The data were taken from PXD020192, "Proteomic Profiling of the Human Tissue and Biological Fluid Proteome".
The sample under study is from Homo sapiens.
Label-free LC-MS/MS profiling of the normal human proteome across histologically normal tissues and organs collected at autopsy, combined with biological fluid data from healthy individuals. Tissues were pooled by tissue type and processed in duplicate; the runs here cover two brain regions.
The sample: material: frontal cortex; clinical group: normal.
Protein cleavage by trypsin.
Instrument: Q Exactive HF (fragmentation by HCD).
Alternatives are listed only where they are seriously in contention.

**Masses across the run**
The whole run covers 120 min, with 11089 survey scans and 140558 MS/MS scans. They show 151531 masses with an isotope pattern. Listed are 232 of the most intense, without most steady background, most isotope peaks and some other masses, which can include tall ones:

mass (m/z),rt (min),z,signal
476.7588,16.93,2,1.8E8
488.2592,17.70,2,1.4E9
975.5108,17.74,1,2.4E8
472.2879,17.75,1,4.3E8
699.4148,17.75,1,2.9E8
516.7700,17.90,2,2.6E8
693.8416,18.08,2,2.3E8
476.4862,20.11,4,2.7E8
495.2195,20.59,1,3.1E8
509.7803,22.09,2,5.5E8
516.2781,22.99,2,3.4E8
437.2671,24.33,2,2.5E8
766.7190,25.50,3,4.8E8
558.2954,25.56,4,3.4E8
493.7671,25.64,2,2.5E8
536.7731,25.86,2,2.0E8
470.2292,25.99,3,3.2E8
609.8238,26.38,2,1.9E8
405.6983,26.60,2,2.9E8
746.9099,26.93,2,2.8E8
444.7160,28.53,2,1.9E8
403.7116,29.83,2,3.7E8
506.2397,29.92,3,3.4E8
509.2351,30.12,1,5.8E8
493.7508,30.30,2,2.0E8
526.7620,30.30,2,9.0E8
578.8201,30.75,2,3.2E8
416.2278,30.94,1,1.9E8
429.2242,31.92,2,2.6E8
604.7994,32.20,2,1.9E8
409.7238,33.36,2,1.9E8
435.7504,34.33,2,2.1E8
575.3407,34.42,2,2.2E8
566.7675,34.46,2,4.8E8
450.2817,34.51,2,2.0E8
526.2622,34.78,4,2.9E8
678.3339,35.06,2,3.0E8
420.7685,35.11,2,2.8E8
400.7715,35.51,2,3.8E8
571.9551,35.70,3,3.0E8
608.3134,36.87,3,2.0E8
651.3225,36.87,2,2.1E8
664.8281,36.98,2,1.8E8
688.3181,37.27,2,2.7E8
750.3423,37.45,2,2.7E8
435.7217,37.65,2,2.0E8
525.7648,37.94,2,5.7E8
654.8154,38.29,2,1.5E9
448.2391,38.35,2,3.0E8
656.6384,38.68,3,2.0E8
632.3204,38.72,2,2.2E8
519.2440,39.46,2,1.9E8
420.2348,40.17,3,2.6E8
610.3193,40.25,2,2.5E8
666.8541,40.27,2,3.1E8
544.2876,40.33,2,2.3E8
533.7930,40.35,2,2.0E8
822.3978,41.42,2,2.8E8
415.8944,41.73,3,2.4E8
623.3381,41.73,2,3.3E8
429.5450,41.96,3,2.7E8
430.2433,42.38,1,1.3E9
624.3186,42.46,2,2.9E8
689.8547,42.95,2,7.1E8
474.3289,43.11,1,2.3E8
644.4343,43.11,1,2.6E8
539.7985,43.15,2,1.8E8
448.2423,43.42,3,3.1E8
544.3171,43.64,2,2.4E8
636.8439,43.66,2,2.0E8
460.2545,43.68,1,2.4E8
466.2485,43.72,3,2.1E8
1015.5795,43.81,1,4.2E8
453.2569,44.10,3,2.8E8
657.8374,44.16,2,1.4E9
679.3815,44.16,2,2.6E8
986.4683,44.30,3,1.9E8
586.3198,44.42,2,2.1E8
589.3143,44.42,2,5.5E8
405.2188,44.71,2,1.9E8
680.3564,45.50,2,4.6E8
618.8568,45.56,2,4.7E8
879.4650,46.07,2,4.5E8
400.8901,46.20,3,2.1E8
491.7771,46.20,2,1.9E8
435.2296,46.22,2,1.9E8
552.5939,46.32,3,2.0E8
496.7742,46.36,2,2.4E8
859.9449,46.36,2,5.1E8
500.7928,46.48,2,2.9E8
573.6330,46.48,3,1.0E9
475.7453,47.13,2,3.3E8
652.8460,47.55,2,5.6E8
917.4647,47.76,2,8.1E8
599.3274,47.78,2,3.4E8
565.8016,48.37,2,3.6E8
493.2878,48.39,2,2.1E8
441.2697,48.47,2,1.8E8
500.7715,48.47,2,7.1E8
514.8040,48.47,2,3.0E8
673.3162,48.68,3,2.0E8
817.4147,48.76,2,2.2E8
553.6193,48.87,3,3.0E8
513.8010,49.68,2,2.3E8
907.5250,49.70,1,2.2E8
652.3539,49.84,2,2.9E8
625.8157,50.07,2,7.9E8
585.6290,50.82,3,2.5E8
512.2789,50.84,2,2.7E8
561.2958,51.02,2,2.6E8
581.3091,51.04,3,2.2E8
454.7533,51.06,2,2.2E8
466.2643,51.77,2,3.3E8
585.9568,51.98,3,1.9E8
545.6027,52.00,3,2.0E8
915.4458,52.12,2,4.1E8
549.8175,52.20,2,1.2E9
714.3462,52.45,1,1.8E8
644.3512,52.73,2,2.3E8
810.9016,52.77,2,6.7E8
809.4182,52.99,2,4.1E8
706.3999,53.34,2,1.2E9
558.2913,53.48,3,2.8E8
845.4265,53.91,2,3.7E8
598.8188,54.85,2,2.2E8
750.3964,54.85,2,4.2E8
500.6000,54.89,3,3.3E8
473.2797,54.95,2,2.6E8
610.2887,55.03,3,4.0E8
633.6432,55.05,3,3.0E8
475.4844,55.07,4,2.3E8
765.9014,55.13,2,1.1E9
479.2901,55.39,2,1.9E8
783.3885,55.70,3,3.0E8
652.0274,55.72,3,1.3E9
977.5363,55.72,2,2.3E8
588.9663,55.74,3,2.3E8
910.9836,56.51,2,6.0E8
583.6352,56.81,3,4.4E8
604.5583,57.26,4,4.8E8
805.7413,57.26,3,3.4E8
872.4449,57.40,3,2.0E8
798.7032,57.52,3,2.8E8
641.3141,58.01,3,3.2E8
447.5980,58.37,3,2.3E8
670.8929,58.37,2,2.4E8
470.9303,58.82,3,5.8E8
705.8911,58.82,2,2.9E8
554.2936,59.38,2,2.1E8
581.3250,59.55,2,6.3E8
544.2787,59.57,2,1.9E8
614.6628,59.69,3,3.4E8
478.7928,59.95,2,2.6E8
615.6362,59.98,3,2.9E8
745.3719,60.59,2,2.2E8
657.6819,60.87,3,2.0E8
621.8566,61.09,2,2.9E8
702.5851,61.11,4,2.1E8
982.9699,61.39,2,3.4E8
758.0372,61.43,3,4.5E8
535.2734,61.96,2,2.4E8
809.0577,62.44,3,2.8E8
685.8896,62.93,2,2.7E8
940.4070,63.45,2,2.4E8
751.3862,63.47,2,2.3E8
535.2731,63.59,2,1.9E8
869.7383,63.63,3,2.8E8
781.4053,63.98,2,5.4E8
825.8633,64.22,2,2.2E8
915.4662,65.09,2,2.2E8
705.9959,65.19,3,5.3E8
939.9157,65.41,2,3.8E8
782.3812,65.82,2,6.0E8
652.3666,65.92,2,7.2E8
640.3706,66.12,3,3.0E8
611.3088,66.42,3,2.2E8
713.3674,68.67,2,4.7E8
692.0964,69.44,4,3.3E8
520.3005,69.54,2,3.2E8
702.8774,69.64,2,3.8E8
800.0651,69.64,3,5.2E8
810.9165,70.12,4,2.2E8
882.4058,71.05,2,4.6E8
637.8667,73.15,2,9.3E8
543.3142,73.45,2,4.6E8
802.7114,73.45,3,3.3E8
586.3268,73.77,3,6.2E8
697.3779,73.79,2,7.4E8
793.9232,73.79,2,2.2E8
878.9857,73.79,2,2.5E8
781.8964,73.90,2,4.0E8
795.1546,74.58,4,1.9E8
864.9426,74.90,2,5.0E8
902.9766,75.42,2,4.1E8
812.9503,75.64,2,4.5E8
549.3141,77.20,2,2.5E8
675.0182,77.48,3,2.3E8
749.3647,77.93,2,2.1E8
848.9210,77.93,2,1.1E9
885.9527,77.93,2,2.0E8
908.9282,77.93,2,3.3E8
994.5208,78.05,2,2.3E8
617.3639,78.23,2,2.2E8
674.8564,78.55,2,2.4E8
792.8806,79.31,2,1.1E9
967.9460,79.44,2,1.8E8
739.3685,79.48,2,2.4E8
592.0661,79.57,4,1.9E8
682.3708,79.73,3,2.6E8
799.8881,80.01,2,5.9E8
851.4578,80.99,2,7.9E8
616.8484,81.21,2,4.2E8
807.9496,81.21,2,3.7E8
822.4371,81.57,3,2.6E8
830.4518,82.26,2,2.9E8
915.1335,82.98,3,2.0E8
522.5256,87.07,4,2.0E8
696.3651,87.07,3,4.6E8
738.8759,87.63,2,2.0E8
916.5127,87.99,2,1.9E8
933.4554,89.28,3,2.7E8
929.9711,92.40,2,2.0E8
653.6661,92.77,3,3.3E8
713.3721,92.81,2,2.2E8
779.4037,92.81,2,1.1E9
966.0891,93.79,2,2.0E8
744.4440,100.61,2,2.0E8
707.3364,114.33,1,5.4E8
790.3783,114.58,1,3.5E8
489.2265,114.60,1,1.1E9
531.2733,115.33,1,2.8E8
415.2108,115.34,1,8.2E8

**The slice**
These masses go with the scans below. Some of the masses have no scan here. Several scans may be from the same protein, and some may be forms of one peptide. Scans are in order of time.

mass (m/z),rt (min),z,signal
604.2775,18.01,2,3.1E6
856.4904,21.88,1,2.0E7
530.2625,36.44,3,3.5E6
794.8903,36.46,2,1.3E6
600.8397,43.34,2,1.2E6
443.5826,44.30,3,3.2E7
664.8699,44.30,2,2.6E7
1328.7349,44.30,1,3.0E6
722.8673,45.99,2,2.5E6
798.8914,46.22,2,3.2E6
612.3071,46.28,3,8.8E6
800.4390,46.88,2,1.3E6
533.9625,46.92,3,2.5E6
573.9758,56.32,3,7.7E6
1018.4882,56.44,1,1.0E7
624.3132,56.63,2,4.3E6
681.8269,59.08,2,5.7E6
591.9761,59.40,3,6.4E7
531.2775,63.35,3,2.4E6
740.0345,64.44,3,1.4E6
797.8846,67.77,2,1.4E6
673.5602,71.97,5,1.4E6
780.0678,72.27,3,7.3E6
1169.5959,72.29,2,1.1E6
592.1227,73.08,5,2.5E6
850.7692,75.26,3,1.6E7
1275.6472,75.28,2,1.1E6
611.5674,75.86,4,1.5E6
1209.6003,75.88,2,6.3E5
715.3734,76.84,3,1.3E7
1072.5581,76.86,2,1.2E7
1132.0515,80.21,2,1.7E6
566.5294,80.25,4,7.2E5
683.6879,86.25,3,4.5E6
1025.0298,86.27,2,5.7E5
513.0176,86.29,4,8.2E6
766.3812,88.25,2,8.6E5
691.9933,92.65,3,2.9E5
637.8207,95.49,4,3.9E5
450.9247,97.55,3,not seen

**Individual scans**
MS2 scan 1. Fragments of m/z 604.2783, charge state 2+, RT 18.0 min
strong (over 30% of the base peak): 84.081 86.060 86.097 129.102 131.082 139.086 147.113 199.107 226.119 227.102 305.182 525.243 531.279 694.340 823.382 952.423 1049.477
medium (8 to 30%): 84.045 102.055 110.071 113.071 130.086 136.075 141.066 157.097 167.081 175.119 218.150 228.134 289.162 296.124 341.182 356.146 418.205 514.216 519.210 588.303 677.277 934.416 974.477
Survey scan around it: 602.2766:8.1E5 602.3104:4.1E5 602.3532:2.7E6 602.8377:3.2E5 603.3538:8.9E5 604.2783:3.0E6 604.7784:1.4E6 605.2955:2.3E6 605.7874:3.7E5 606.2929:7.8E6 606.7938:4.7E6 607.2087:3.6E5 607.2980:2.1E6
Peptide matches: {"(+57.02)-TPEEYPESAK": 0.90}
Source protein: N(G),N(G)-dimethylarginine dimethylaminohydrolase 1 (DDAH1, O94760)
What each peak is: 147.11 y1 +K, 218.15 y2 +A, 305.18 y3 +S, 531.28 y5 +PE, 694.34 y6 +Y, 823.38 y7 +E, 952.42 y8 +E, 1049.48 y9 +P, 525.24 y9++, 514.22 b4, 677.28 b5 +Y, 129.10 y1-H2O, 130.09 y1-NH3, 934.42 y8-H2O, 131.08 a1, 228.13 a2, 199.11 int(PE-CO), 227.10 int(PE), 356.15 int(PEE), 519.21 int(PEEY), 84.05 immonium E-H2O, 84.08 immonium K-NH3, 102.06 immonium E, 136.08 immonium Y

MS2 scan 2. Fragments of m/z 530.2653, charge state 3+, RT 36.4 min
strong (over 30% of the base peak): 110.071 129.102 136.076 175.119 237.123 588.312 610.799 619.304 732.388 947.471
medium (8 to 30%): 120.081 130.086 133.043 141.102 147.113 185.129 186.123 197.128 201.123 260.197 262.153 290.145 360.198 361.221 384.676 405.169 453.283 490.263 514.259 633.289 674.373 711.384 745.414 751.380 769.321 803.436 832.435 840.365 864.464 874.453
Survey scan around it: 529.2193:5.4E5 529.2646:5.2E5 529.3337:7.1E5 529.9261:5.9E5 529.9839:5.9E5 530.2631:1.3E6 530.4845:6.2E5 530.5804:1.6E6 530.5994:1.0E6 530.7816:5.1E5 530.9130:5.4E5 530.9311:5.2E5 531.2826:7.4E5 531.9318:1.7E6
Peptide matches: {"QFSHTNAALEEVSR": 0.90}
Source protein: Reticulon-3 (RTN3, O95197)
What each peak is: 175.12 y1 +R, 262.15 y2 +S, 361.22 y3 +V, 490.26 y4 +E, 619.30 y5 +E, 732.39 y6 +L, 803.44 y7 +A, 874.45 y8 +A, 237.12 y4-NH3++, 769.32 b7-NH3, 384.68 b7-H2O++, 840.37 b8-NH3, 110.07 immonium H, 120.08 immonium F

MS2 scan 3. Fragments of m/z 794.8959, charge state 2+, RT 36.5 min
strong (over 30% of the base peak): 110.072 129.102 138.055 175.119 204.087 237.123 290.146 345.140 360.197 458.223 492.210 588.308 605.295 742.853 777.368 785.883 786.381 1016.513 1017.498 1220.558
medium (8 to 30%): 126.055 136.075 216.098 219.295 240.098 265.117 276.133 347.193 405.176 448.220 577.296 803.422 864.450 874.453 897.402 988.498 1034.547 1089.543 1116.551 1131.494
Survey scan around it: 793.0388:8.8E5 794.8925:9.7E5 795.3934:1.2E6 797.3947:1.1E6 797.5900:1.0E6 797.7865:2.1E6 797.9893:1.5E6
The same neutral mass as scan 2, at another charge and at about the same time. Recurring here: scan 2's y1, y7 and y8.
Peptide matches: {"QFSHTNAALEEVSR": 0.90}
Source protein: Reticulon-3 (RTN3, O95197)
What each peak is: 175.12 y1 +R, 803.42 y7, 874.45 y8 +A, 988.50 y9 +N, 1089.54 y10 +T, 276.13 b2 +QF, 605.30 y11-NH3++, 785.88 parent-H2O++, 786.38 parent-NH3++, 110.07 immonium H

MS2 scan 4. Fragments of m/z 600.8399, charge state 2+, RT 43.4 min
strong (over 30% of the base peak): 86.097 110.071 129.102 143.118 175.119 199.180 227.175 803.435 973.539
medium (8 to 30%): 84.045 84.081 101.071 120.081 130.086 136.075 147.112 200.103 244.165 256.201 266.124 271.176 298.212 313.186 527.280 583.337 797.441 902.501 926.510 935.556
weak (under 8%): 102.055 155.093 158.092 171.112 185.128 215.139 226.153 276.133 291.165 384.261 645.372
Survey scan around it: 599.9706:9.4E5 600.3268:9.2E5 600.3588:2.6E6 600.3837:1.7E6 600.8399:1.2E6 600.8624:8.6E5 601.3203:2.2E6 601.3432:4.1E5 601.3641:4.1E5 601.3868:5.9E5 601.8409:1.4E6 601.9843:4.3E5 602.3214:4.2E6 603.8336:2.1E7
Peptide matches: {"HQLYVGVLGSK": 0.45}
Source protein: N(G),N(G)-dimethylarginine dimethylaminohydrolase 1 (DDAH1, O94760), if the peptide is right
What each peak is: 147.11 y1 +K, 291.17 y3 +GS, 935.56 y9, 266.12 b2 +HQ, 797.44 b7, 129.10 y1-H2O, 130.09 y1-NH3, 84.05 immonium Q-NH3, 84.08 immonium K-NH3, 86.10 immonium L/I, 101.07 immonium Q, 110.07 immonium H, 136.08 immonium Y

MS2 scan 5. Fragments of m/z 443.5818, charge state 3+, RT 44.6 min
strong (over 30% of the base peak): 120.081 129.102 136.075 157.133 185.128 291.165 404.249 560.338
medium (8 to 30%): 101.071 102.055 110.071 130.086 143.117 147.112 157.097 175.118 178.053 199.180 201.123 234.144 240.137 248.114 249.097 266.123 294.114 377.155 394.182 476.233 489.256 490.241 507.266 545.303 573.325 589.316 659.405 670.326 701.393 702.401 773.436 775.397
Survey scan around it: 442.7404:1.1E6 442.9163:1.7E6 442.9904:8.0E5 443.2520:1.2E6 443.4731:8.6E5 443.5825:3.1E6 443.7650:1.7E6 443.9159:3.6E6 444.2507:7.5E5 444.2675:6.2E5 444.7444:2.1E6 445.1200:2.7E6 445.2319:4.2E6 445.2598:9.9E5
Peptide matches: {"QHQLYVGVLGSK": 0.99}
Source protein: N(G),N(G)-dimethylarginine dimethylaminohydrolase 1 (DDAH1, O94760)
What each peak is: 147.11 y1 +K, 234.14 y2 +S, 291.17 y3 +G, 404.25 y4 +L, 560.34 y6 +GV, 659.41 y7 +V, 266.12 b2 +QH, 394.18 b3 +Q, 507.27 b4 +L, 670.33 b5 +Y, 129.10 y1-H2O, 130.09 y1-NH3, 248.11 b2-H2O, 249.10 b2-NH3, 377.16 b3-NH3, 489.26 b4-H2O, 490.24 b4-NH3, 101.07 a1, 157.10 int(VG), 110.07 immonium H, 136.08 immonium Y

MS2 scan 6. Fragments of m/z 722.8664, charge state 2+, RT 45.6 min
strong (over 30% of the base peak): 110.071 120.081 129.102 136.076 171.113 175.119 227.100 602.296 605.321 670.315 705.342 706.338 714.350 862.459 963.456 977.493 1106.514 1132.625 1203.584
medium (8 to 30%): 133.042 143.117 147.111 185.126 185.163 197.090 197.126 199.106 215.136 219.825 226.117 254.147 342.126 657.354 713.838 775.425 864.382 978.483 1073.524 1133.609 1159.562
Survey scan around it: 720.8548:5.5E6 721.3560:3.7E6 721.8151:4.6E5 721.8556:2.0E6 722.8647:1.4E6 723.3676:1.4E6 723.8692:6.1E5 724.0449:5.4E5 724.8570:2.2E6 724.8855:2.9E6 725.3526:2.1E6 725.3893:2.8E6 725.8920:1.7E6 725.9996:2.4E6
Peptide matches: {"ERPDC(+57.02)LDTVLAR": 0.45}
Source protein: Vacuolar protein sorting-associated protein 18 homolog (VPS18, Q9P253), if the peptide is right
What each peak is: 175.12 y1 +R, 1159.56 y10, 657.35 y6-NH3, 714.35 parent-NH3++, 133.04 immonium C(cam)

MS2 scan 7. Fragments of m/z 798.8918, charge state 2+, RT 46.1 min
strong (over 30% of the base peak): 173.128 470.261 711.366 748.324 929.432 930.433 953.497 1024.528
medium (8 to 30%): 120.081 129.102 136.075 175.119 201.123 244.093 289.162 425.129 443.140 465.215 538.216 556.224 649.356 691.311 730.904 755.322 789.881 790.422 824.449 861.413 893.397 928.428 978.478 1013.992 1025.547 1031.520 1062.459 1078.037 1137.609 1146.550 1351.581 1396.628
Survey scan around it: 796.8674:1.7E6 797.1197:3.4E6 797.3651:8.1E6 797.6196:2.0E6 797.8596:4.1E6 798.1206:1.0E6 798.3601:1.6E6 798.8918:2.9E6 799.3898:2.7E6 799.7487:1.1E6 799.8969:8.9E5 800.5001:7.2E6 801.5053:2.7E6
Peptide matches: {"QDDTLAELPGSPPEK": 0.99}
Source protein: Reticulon-3 (RTN3, O95197)
What each peak is: 470.26 y4, 711.37 y7 +PGS, 824.45 y8 +L, 953.50 y9 +E, 1024.53 y10 +A, 1137.61 y11 +L, 244.09 b2 +QD, 129.10 y1-H2O, 443.14 b4-NH3, 556.22 b5-NH3, 755.32 b7-H2O, 789.88 parent-H2O++

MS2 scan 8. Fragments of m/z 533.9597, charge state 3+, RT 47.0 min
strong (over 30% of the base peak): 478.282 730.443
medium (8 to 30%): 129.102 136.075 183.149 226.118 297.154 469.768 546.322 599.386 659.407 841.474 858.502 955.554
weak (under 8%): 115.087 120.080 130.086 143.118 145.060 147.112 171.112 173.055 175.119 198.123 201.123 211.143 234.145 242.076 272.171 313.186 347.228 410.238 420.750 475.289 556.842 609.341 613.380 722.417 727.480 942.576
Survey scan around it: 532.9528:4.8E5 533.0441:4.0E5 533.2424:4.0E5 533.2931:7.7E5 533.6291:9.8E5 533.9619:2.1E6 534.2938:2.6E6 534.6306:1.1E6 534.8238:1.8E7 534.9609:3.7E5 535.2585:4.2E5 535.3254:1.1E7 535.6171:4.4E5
Peptide matches: {"N(+0.98)GSDLGISQKPITIR": 0.90}
Source protein: Reticulon-3 (RTN3, O95197)
What each peak is: 175.12 y1 +R, 599.39 y5, 727.48 y6 +K, 942.58 y8 +SQ, 556.84 y10++ +GI, 613.38 y11++ +L, 173.06 b2 +N(+0.98)G, 242.08 b3-H2O, 145.06 a2

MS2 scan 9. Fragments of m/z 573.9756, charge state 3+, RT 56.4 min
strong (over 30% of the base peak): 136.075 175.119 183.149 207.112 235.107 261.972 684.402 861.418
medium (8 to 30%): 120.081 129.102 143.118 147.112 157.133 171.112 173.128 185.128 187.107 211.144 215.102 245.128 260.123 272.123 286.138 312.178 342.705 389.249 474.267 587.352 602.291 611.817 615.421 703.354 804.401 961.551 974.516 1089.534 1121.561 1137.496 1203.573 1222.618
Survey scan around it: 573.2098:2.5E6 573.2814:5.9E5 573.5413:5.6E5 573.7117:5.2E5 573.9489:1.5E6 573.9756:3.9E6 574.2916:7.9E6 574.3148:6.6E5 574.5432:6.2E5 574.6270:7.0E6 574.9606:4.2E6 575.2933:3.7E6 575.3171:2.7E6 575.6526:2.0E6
Peptide matches: {"VDGLLTC(+57.02)C(+57.02)SVLINKK": 0.99}
Source protein: N(G),N(G)-dimethylarginine dimethylaminohydrolase 1 (DDAH1, O94760)
What each peak is: 147.11 y1 +K, 389.25 y3 +NK, 615.42 y5 +LI, 961.55 y8 +C(+57.02)SV, 1222.62 y10 +TC(+57.02), 611.82 y10++, 215.10 b2 +VD, 272.12 b3 +G, 129.10 y1-H2O, 187.11 a2
Likely co-fragmented peptide: YAIAVNDLGTEYVHR/3 at m/z 574.29, with 175.12 y1, 235.11 b2, 312.18 y2, 703.35 y5, 804.40 y6, 861.42 y7, 1089.53 y9, 1203.57 y10

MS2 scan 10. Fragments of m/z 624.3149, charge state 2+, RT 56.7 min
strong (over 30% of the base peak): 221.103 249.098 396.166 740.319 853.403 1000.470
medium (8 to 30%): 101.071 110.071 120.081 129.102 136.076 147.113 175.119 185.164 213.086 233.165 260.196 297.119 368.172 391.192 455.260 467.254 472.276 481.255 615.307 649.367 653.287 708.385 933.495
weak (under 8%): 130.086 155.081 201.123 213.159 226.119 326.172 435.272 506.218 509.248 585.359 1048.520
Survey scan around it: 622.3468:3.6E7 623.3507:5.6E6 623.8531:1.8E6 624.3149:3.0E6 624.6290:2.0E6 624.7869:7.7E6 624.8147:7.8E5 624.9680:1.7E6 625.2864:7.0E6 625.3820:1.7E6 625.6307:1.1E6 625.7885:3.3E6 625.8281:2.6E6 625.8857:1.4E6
Peptide matches: {"QADPQC(+57.02)LFLR": 0.99}
Source protein: Spectrin beta chain, non-erythrocytic 2 (SPTBN2, O15020)
What each peak is: 175.12 y1 +R, 435.27 y3 +FL, 708.39 y5 +C(+57.02)L, 933.50 y7 +PQ, 467.25 y7++, 1048.52 y8 +D, 297.12 b3-H2O, 101.07 a1, 615.31 parent-H2O++, 120.08 immonium F

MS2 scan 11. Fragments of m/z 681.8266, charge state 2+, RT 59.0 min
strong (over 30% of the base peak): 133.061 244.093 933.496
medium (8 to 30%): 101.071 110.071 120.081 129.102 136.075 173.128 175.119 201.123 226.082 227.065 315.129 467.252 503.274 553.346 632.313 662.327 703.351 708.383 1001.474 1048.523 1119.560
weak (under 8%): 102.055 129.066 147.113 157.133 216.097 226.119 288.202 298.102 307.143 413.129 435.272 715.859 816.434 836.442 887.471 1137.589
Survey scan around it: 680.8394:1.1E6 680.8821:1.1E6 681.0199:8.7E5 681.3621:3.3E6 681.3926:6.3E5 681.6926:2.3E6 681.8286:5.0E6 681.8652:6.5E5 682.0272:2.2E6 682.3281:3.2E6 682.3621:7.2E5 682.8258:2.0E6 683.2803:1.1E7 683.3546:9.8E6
Relative to scan 10, this peptide measures about 115.02 Da heavier. Recurring here: that scan's y1, y3, y5, y7, y7++ and y8.
Peptide matches: {"DQADPQC(+57.02)LFLR": 0.99}
Source protein: Spectrin beta chain, non-erythrocytic 2 (SPTBN2, O15020)
What each peak is: 175.12 y1 +R, 288.20 y2 +L, 435.27 y3 +F, 708.38 y5 +C(+57.02)L, 836.44 y6 +Q, 933.50 y7 +P, 467.25 y7++, 1048.52 y8 +D, 1119.56 y9 +A, 244.09 b2 +DQ, 315.13 b3 +A, 226.08 b2-H2O, 227.07 b2-NH3, 298.10 b3-NH3, 413.13 b4-NH3, 216.10 a2, 226.12 int(PQ), 101.07 immonium Q, 120.08 immonium F

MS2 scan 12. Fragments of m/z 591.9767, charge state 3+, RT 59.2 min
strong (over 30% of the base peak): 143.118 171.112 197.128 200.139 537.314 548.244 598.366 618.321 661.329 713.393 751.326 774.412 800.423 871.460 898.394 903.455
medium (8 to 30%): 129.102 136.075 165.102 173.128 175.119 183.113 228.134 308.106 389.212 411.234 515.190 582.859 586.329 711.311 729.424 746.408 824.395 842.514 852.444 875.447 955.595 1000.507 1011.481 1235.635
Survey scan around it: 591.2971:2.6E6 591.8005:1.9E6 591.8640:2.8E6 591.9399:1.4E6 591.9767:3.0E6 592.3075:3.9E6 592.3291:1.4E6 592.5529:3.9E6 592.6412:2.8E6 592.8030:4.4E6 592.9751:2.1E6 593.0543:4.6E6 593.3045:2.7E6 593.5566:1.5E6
Peptide matches: {"QDKILAC(+57.02)APLYHWR as its M+3 isotope": 0.65}
Source protein: Integrin alpha-V (ITGAV, P06756), if the peptide is right
What each peak is: 175.12 y1 +R, 661.33 y4 +YHW, 774.41 y5 +L, 871.46 y6 +P, 598.37 b5, 136.08 immonium Y

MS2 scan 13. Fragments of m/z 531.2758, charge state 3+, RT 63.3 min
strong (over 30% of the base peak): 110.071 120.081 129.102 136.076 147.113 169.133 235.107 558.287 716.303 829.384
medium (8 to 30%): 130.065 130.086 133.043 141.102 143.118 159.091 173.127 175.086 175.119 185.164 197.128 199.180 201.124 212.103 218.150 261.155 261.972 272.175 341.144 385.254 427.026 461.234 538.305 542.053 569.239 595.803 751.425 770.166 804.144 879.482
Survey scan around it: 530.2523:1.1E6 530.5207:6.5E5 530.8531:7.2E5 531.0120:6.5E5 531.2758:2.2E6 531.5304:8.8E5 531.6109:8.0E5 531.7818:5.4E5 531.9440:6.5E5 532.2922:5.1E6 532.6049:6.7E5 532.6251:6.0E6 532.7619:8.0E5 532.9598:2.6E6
Peptide matches: {"VDGLLTC(+57.02)C(+57.02)SVLINK": 0.60, "LLNTWTNRYPDAK": 0.10}
Source protein: N(G),N(G)-dimethylarginine dimethylaminohydrolase 1 (DDAH1, O94760), if the peptide is right
What each peak is for the leading candidate: 147.11 y1 +K, 261.16 y2 +N, 129.10 y1-H2O, 130.09 y1-NH3, 595.80 y10-NH3++, 133.04 immonium C(cam)

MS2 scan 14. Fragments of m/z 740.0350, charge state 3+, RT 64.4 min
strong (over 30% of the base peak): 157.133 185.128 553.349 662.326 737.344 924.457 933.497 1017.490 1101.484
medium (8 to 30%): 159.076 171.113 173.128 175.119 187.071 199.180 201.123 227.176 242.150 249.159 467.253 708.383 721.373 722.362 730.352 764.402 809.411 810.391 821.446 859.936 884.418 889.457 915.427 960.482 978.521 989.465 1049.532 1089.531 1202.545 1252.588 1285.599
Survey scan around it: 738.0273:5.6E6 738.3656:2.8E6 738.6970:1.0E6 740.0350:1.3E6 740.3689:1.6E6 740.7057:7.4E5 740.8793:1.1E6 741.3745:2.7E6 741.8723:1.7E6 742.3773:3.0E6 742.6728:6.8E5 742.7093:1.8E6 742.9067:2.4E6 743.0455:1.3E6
Relative to scan 11, the neutral mass is about 855.44 Da heavier. Shared peaks include scan 11's y1, y5, y7 and y7++.
Peptide matches: {"ALGEEVTRDQADPQC(+57.02)LFLR": 0.90}
Source protein: Spectrin beta chain, non-erythrocytic 2 (SPTBN2, O15020)
What each peak is: 175.12 y1 +R, 708.38 y5, 933.50 y7 +PQ, 467.25 y7++, 859.94 y14++, 924.46 y15++ +E, 1017.49 y17++ +GE, 185.13 b2 +AL, 242.15 b3 +G, 1285.60 b12, 157.13 a2, 159.08 int(GE-CO), 171.11 int(LG), 173.13 int(VT-CO), 187.07 int(GE), 201.12 int(VT)
Likely co-fragmented peptide: LLYEANLPENFR/2 at m/z 739.88, with 227.18 b2, 662.33 y5, 889.46 y7, 1089.53 y9, 1252.59 y10

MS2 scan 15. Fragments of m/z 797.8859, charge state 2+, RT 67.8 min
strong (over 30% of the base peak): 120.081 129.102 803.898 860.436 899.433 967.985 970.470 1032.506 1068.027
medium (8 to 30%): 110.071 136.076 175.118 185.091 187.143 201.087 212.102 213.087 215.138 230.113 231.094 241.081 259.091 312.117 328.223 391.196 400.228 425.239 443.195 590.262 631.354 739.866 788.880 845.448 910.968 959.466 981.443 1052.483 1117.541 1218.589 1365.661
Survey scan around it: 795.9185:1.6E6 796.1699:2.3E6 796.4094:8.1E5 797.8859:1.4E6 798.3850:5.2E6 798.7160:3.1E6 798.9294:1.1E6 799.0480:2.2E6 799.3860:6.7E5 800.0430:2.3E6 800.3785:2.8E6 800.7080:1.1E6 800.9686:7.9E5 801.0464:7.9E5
Peptide matches: {"QTFTFAPESWPQR": 0.99}
Source protein: Reticulon-3 (RTN3, O95197)
What each peak is: 175.12 y1 +R, 400.23 y3 +PQ, 899.43 y7, 970.47 y8 +A, 1117.54 y9 +F, 1218.59 y10 +T, 1365.66 y11 +F, 230.11 b2 +QT, 212.10 b2-H2O, 213.09 b2-NH3, 788.88 parent-H2O++, 120.08 immonium F

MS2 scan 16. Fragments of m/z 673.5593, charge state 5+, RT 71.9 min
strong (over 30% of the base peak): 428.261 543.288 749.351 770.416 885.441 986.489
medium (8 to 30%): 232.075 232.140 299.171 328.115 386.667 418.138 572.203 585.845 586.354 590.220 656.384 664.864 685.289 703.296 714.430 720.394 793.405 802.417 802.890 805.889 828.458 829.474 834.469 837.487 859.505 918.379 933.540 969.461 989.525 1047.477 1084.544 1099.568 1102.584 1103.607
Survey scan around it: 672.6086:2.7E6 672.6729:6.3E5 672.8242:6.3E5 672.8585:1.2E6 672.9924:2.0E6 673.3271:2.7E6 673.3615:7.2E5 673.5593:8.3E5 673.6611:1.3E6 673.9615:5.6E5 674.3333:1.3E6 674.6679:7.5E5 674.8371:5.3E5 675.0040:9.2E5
Peptide matches: {"YDKLTVPDDIAANC(+57.02)IYLNIPNKGHVLLHR as its M+1 isotope": 0.40, "YDKLTVPDDIAAN(+0.98)C(+57.02)IYLNIPNKGHVLLHR": 0.15}
Source protein: N(G),N(G)-dimethylarginine dimethylaminohydrolase 1 (DDAH1, O94760), if the peptide is right
What each peak is for the leading candidate: 585.85 y10++, 837.49 y14++, 720.39 b6

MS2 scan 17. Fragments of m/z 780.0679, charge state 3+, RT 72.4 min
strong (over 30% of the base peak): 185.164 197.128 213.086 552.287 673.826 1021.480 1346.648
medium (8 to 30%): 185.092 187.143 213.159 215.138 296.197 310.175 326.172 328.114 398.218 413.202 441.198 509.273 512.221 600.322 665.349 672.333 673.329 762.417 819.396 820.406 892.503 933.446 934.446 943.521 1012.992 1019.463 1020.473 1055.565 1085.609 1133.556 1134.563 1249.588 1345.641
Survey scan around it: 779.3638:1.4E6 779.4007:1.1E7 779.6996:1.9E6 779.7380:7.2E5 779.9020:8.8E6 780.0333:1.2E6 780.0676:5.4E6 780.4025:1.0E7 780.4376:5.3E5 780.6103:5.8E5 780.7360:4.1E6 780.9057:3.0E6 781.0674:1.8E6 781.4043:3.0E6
Peptide matches: {"LTVPDDIAANC(+57.02)IYLNIPNKGH": 0.90}
Source protein: N(G),N(G)-dimethylarginine dimethylaminohydrolase 1 (DDAH1, O94760)
What each peak is: 552.29 y5, 892.50 y8 +LNI, 1055.57 y9 +Y, 1012.99 y18++, 215.14 b2 +LT, 197.13 b2-H2O, 296.20 b3-H2O, 187.14 a2, 328.11 int(PDD), 413.20 int(TVPD), 441.20 int(PDDI)

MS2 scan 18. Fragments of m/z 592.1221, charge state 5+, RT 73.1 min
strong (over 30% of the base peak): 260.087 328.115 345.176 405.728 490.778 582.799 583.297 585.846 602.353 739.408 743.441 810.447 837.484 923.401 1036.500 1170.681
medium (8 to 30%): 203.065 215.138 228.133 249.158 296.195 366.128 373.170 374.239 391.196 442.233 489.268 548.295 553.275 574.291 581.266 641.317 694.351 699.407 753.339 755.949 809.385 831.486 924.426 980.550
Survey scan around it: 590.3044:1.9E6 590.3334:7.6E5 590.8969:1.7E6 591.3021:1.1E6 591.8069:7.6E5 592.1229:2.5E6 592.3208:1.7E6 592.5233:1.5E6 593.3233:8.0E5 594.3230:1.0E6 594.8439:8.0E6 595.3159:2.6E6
Peptide matches: {"LTVPDDIAANC(+57.02)IYLNIPNKGHVLLHR": 0.90}
Source protein: N(G),N(G)-dimethylarginine dimethylaminohydrolase 1 (DDAH1, O94760)
What each peak is: 831.49 y7, 1170.68 y10 +PNK, 585.85 y10++, 699.41 y12++ +NI, 755.95 y13++ +L, 837.48 y14++ +Y, 215.14 b2 +LT, 641.32 b6, 296.20 b3-H2O, 328.12 int(PDD), 391.20 int(YLN)

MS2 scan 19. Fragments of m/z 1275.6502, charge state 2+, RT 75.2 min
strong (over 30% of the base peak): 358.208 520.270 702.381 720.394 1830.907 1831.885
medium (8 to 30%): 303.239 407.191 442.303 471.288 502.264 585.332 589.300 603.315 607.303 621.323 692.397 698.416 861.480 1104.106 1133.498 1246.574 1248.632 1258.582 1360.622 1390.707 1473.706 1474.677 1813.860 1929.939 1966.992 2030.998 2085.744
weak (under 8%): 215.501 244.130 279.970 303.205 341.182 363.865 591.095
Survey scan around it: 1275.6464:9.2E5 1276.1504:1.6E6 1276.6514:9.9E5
Peptide matches: {"YDKLTVPDDIAANC(+57.02)IYLNIPNK": 0.99}
Source protein: N(G),N(G)-dimethylarginine dimethylaminohydrolase 1 (DDAH1, O94760)
What each peak is: 358.21 y3 +PNK, 471.29 y4 +I, 585.33 y5 +N, 698.42 y6 +L, 861.48 y7 +Y, 1248.63 y10 +NC(+57.02)I, 1390.71 y12 +AA, 1830.91 y16, 1929.94 y17 +V, 2031.00 y18 +T, 407.19 b3 +YDK, 520.27 b4 +L, 621.32 b5 +T, 720.39 b6 +V, 244.13 y2-NH3, 341.18 y3-NH3, 1813.86 y16-NH3, 502.26 b4-H2O, 603.32 b5-H2O, 702.38 b6-H2O, 607.30 b11-H2O++, 692.40 a6, 442.30 int(KLTV)

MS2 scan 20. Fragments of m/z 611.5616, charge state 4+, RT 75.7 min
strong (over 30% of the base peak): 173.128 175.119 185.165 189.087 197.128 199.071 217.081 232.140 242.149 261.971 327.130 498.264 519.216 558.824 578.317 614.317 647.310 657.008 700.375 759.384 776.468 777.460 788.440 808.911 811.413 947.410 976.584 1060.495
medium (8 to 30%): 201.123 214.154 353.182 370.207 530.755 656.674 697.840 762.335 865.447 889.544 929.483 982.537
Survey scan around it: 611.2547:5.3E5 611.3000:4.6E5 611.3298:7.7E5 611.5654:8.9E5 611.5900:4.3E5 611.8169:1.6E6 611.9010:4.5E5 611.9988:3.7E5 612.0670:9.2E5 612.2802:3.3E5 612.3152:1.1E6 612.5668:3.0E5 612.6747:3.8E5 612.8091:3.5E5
Peptide matches: {"DTQLQQIVDKTIINADKDGDGR": 0.90}
Source protein: Calcineurin subunit B type 1 (PPP3R1, P63098)
What each peak is: 175.12 y1 +R, 232.14 y2 +G, 519.22 y5 +DGD, 647.31 y6 +K, 762.34 y7 +D, 947.41 y9 +NA, 1060.50 y10 +I, 530.76 y10++, 759.38 y14++, 808.91 y15++ +V, 865.45 y16++ +I, 929.48 y17++ +Q, 700.38 y19+++ +LQ, 217.08 b2 +DT, 199.07 b2-H2O, 327.13 b3-H2O, 189.09 a2, 214.15 int(QL-CO), 242.15 int(QL), 370.21 int(QLQ), 498.26 int(QLQQ)

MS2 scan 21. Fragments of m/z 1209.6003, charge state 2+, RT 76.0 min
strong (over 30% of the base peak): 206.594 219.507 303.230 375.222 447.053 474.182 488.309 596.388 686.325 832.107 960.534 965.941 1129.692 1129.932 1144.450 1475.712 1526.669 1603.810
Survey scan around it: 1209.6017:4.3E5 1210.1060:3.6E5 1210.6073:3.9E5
Peptide matches: {"VSGDDVIEKDSPESPFEVIIDK": 0.90}
Source protein: Reticulon-3 (RTN3, O95197)
What each peak is: 375.22 y3 +IDK, 488.31 y4 +I, 960.53 y8, 1475.71 y13, 1603.81 y14 +K, 474.18 b5, 686.33 b7 +VI, 965.94 b18++

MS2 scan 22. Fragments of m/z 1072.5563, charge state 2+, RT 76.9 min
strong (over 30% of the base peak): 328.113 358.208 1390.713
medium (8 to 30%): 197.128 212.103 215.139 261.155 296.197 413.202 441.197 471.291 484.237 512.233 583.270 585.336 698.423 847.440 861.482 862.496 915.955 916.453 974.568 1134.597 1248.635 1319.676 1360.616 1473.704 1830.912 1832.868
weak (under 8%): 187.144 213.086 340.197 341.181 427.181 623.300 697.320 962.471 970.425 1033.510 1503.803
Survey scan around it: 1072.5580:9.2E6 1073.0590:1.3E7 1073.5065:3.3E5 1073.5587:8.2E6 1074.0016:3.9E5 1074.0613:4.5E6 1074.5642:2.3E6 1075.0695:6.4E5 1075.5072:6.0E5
Against scan 17, this peptide measures about 194.08 Da lighter. Shared peaks include scan 17's b2. Shifted by that mass, divided by the ion's charge: scan 17's y5 to 358.21 (y3 here), y8 to 698.42 (y6 here), y9 to 861.48 (y7 here), y18++ to 915.96 (y16++ here).
Peptide matches: {"LTVPDDIAANC(+57.02)IYLNIPNK": 0.99}
Source protein: N(G),N(G)-dimethylarginine dimethylaminohydrolase 1 (DDAH1, O94760)
What each peak is: 261.16 y2 +NK, 358.21 y3 +P, 471.29 y4 +I, 585.34 y5 +N, 698.42 y6 +L, 861.48 y7 +Y, 974.57 y8 +I, 1134.60 y9 +C(+57.02), 1248.64 y10 +N, 1319.68 y11 +A, 1390.71 y12 +A, 1503.80 y13 +I, 1830.91 y16 +PDD, 915.96 y16++, 215.14 b2 +LT, 340.20 y3-H2O, 341.18 y3-NH3, 197.13 b2-H2O, 296.20 b3-H2O, 623.30 b6-H2O, 187.14 a2, 212.10 int(PN), 213.09 int(PD), 328.11 int(PDD), 413.20 int(TVPD), 427.18 int(VPDD), 441.20 int(PDDI), 512.23 int(PDDIA), 583.27 int(PDDIAA), 916.45 y16++ 13C

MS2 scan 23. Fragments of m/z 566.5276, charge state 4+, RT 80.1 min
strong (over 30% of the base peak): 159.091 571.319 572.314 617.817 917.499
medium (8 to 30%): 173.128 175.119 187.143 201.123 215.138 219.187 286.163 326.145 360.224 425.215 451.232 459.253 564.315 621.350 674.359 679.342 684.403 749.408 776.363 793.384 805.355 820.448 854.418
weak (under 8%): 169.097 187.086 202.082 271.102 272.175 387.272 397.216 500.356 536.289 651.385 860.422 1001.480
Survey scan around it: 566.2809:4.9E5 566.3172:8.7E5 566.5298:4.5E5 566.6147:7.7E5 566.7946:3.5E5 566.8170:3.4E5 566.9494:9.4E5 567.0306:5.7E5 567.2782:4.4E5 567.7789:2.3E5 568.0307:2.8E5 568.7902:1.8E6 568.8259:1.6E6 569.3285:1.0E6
Peptide matches: {"SIDDLEDQLYQQLEQNRR": 0.90}
Source protein: Isoform 5 of Tropomyosin alpha-1 chain (TPM1, P09493-5)
What each peak is: 175.12 y1 +R, 536.29 y8++, 617.82 y9++ +Y, 674.36 y10++ +L, 860.42 y13++ +EDQ, 201.12 b2 +SI, 173.13 a2

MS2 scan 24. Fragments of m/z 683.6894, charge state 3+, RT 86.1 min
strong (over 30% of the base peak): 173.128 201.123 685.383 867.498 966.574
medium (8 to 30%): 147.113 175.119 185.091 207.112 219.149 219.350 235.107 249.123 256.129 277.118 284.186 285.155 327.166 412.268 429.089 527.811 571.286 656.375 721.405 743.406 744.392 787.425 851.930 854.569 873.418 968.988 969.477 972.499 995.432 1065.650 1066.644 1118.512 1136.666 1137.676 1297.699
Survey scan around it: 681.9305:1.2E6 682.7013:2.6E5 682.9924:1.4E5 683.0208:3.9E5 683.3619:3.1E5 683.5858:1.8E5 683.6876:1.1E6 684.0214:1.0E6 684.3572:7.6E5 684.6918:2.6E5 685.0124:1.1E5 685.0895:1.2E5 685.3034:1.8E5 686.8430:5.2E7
Peptide matches: {"ISFEEFC(+57.02)AVVGGLDIHKK": 0.90}
Source protein: Calcineurin subunit B type 1 (PPP3R1, P63098)
What each peak is: 147.11 y1 +K, 412.27 y3 +HK, 867.50 y8, 966.57 y9 +V, 1065.65 y10 +V, 1136.67 y11 +A, 201.12 b2 +IS, 173.13 a2, 1066.64 y10 13C, 1137.68 y11 13C

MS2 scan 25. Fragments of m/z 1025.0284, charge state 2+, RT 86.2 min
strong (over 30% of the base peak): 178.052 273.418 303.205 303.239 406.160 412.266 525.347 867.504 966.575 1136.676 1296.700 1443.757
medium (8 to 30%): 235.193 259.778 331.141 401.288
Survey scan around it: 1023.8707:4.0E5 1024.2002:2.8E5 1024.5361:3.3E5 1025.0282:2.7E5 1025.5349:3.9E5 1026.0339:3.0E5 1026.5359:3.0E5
The same neutral mass as scan 24, in a different charge state and at about the same time. The peaks in common include scan 24's y3, y8, y9 and y11.
Peptide matches: {"ISFEEFC(+57.02)AVVGGLDIHKK": 0.90}
Source protein: Calcineurin subunit B type 1 (PPP3R1, P63098)
What each peak is: 412.27 y3 +HKK, 525.35 y4 +I, 867.50 y8, 966.58 y9 +V, 1136.68 y11 +AV, 1296.70 y12 +C(+57.02), 1443.76 y13 +F, 331.14 int(C(+57.02)AV), 406.16 int(FEE)

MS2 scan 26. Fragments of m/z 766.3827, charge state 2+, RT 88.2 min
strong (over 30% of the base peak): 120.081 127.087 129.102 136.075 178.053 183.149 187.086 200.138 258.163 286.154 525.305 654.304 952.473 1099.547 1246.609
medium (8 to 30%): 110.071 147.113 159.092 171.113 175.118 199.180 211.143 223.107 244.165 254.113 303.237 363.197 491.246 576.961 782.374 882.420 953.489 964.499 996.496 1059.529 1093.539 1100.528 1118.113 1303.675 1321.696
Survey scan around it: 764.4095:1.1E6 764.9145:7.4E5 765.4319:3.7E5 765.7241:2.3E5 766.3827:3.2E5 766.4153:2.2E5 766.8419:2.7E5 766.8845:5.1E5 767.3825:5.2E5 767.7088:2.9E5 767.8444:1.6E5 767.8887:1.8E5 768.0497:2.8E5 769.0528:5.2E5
Peptide matches: {"VWFFGLQYQDTK": 0.99}
Source protein: Moesin (MSN, P26038)
What each peak is: 147.11 y1 +K, 491.25 y4 +QDT, 654.30 y5 +Y, 782.37 y6 +Q, 952.47 y8 +GL, 1099.55 y9 +F, 1246.61 y10 +F, 286.15 b2 +VW, 129.10 y1-H2O, 258.16 a2, 171.11 int(GL), 120.08 immonium F, 136.08 immonium Y, 159.09 immonium W

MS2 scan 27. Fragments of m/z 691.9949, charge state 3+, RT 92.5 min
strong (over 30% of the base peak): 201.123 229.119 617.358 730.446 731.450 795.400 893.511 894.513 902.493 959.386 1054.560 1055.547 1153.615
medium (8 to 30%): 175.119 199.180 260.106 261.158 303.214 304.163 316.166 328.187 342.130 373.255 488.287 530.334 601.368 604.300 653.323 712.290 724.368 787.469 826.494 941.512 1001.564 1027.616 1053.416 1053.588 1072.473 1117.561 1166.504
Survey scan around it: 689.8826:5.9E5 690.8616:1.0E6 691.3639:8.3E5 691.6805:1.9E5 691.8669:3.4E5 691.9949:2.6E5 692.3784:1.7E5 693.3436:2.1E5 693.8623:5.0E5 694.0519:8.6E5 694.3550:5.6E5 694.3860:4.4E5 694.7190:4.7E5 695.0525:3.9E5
Peptide matches: {"(+57.02)-HIDDSSPEDLIAAFTETR": 0.25, "H(+57.02)IDDSSPEDLIAAFTETR": 0.10}
Source protein: Reticulon-3 (RTN3, O95197), if the peptide is right
What each peak is for the leading candidate: 175.12 y1 +R, 653.32 y5, 724.37 y6 +A, 795.40 y7 +A, 712.29 b6, 1053.42 b9 +PED, 1166.50 b10 +L

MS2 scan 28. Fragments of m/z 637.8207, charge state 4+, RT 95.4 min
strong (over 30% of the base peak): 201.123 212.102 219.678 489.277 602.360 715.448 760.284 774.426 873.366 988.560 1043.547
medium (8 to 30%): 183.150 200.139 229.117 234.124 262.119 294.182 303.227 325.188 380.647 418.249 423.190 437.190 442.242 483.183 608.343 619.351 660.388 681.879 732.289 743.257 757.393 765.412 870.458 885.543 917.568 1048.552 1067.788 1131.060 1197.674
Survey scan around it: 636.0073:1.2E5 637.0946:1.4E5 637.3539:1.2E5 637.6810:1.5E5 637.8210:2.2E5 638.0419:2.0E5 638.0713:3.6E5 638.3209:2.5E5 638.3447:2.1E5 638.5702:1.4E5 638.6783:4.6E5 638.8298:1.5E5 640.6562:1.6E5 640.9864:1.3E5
Peptide matches: {"C(+57.02)NAHYNLQNAFNLAEKELGLTK": 0.90}
Source protein: Spectrin beta chain, non-erythrocytic 2 (SPTBN2, O15020)
What each peak is: 660.39 y6, 988.56 y9 +AEK, 608.34 y11++ +NL, 681.88 y12++ +F, 774.43 y14++ +NA, 483.18 b4, 760.28 b6 +YN, 380.65 b6++, 873.37 b7 +L, 437.19 b7++, 201.12 y4-NH3++, 1197.67 y11-H2O, 765.41 y14-H2O++, 743.26 b6-NH3, 732.29 a6

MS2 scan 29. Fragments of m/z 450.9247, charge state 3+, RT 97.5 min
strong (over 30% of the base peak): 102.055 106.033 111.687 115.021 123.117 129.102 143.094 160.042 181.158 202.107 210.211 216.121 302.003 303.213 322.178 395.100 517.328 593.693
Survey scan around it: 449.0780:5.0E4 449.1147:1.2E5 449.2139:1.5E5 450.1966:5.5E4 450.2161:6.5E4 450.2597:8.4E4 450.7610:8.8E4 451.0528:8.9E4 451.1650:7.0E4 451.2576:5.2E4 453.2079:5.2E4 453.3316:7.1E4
Peptide matches: no confident match

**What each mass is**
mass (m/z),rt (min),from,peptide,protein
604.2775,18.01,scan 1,(+57.02)-TPEEYPESAK,DDAH1
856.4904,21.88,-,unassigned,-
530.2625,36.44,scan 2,QFSHTNAALEEVSR,RTN3
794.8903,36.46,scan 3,QFSHTNAALEEVSR,RTN3
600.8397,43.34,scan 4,HQLYVGVLGSK (only a guess),"DDAH1, if the peptide is right"
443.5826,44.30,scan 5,QHQLYVGVLGSK,DDAH1
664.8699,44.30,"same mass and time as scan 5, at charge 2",QHQLYVGVLGSK,DDAH1
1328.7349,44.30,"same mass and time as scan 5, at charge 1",QHQLYVGVLGSK,DDAH1
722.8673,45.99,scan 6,ERPDC(+57.02)LDTVLAR (only a guess),"VPS18, if the peptide is right"
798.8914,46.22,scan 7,QDDTLAELPGSPPEK,RTN3
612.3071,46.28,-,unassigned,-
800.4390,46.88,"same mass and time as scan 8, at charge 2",N(+0.98)GSDLGISQKPITIR,RTN3
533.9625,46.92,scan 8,N(+0.98)GSDLGISQKPITIR,RTN3
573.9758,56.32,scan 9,VDGLLTC(+57.02)C(+57.02)SVLINKK,DDAH1
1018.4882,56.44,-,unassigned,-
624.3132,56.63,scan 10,QADPQC(+57.02)LFLR,SPTBN2
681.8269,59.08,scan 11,DQADPQC(+57.02)LFLR,SPTBN2
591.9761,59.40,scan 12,QDKILAC(+57.02)APLYHWR as its M+3 isotope (uncertain),"ITGAV, if the peptide is right"
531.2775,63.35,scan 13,VDGLLTC(+57.02)C(+57.02)SVLINK (uncertain),"DDAH1, if the peptide is right"
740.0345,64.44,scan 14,ALGEEVTRDQADPQC(+57.02)LFLR,SPTBN2
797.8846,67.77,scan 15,QTFTFAPESWPQR,RTN3
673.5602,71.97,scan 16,YDKLTVPDDIAANC(+57.02)IYLNIPNKGHVLLHR as its M+1 isotope (only a guess),"DDAH1, if the peptide is right"
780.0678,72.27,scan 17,LTVPDDIAANC(+57.02)IYLNIPNKGH,DDAH1
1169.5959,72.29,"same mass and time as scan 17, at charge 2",LTVPDDIAANC(+57.02)IYLNIPNKGH,DDAH1
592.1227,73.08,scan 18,LTVPDDIAANC(+57.02)IYLNIPNKGHVLLHR,DDAH1
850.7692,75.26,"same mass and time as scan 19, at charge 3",YDKLTVPDDIAANC(+57.02)IYLNIPNK,DDAH1
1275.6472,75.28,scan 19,YDKLTVPDDIAANC(+57.02)IYLNIPNK,DDAH1
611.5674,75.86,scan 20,DTQLQQIVDKTIINADKDGDGR,PPP3R1
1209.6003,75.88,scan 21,VSGDDVIEKDSPESPFEVIIDK,RTN3
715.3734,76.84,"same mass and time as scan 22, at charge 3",LTVPDDIAANC(+57.02)IYLNIPNK,DDAH1
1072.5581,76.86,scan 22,LTVPDDIAANC(+57.02)IYLNIPNK,DDAH1
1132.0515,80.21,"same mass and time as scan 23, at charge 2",SIDDLEDQLYQQLEQNRR,TPM1
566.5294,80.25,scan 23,SIDDLEDQLYQQLEQNRR,TPM1
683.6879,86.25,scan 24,ISFEEFC(+57.02)AVVGGLDIHKK,PPP3R1
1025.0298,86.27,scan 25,ISFEEFC(+57.02)AVVGGLDIHKK,PPP3R1
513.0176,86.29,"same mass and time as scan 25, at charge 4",ISFEEFC(+57.02)AVVGGLDIHKK,PPP3R1
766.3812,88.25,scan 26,VWFFGLQYQDTK,MSN
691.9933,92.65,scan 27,(+57.02)-HIDDSSPEDLIAAFTETR (only a guess),"RTN3, if the peptide is right"
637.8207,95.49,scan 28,C(+57.02)NAHYNLQNAFNLAEKELGLTK,SPTBN2
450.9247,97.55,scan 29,unassigned,-

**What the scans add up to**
- Scans 1, 5, 9, 17, 18, 19 and 22: 7 peptides of N(G),N(G)-dimethylarginine dimethylaminohydrolase 1 (DDAH1, O94760). These scans cover residues 46-57, 209-247 and 268-282 of its 285 residues. Scans 4, 13 and 16 may belong here too.
- Scans 2, 3, 7, 8, 15 and 21: 5 peptides of Reticulon-3 (RTN3, O95197). These scans cover residues 233-254, 314-327, 443-457, 776-788 and 799-813 of its 1032 residues. Scan 27 may belong here too.
- Scans 10, 11, 14 and 28: 4 peptides of Spectrin beta chain, non-erythrocytic 2 (SPTBN2, O15020). These scans cover residues 231-252 and 1126-1144 of its 2390 residues.
- Scans 20, 24 and 25: 2 peptides of Calcineurin subunit B type 1 (PPP3R1, P63098). These scans cover residues 126-165 of its 170 residues.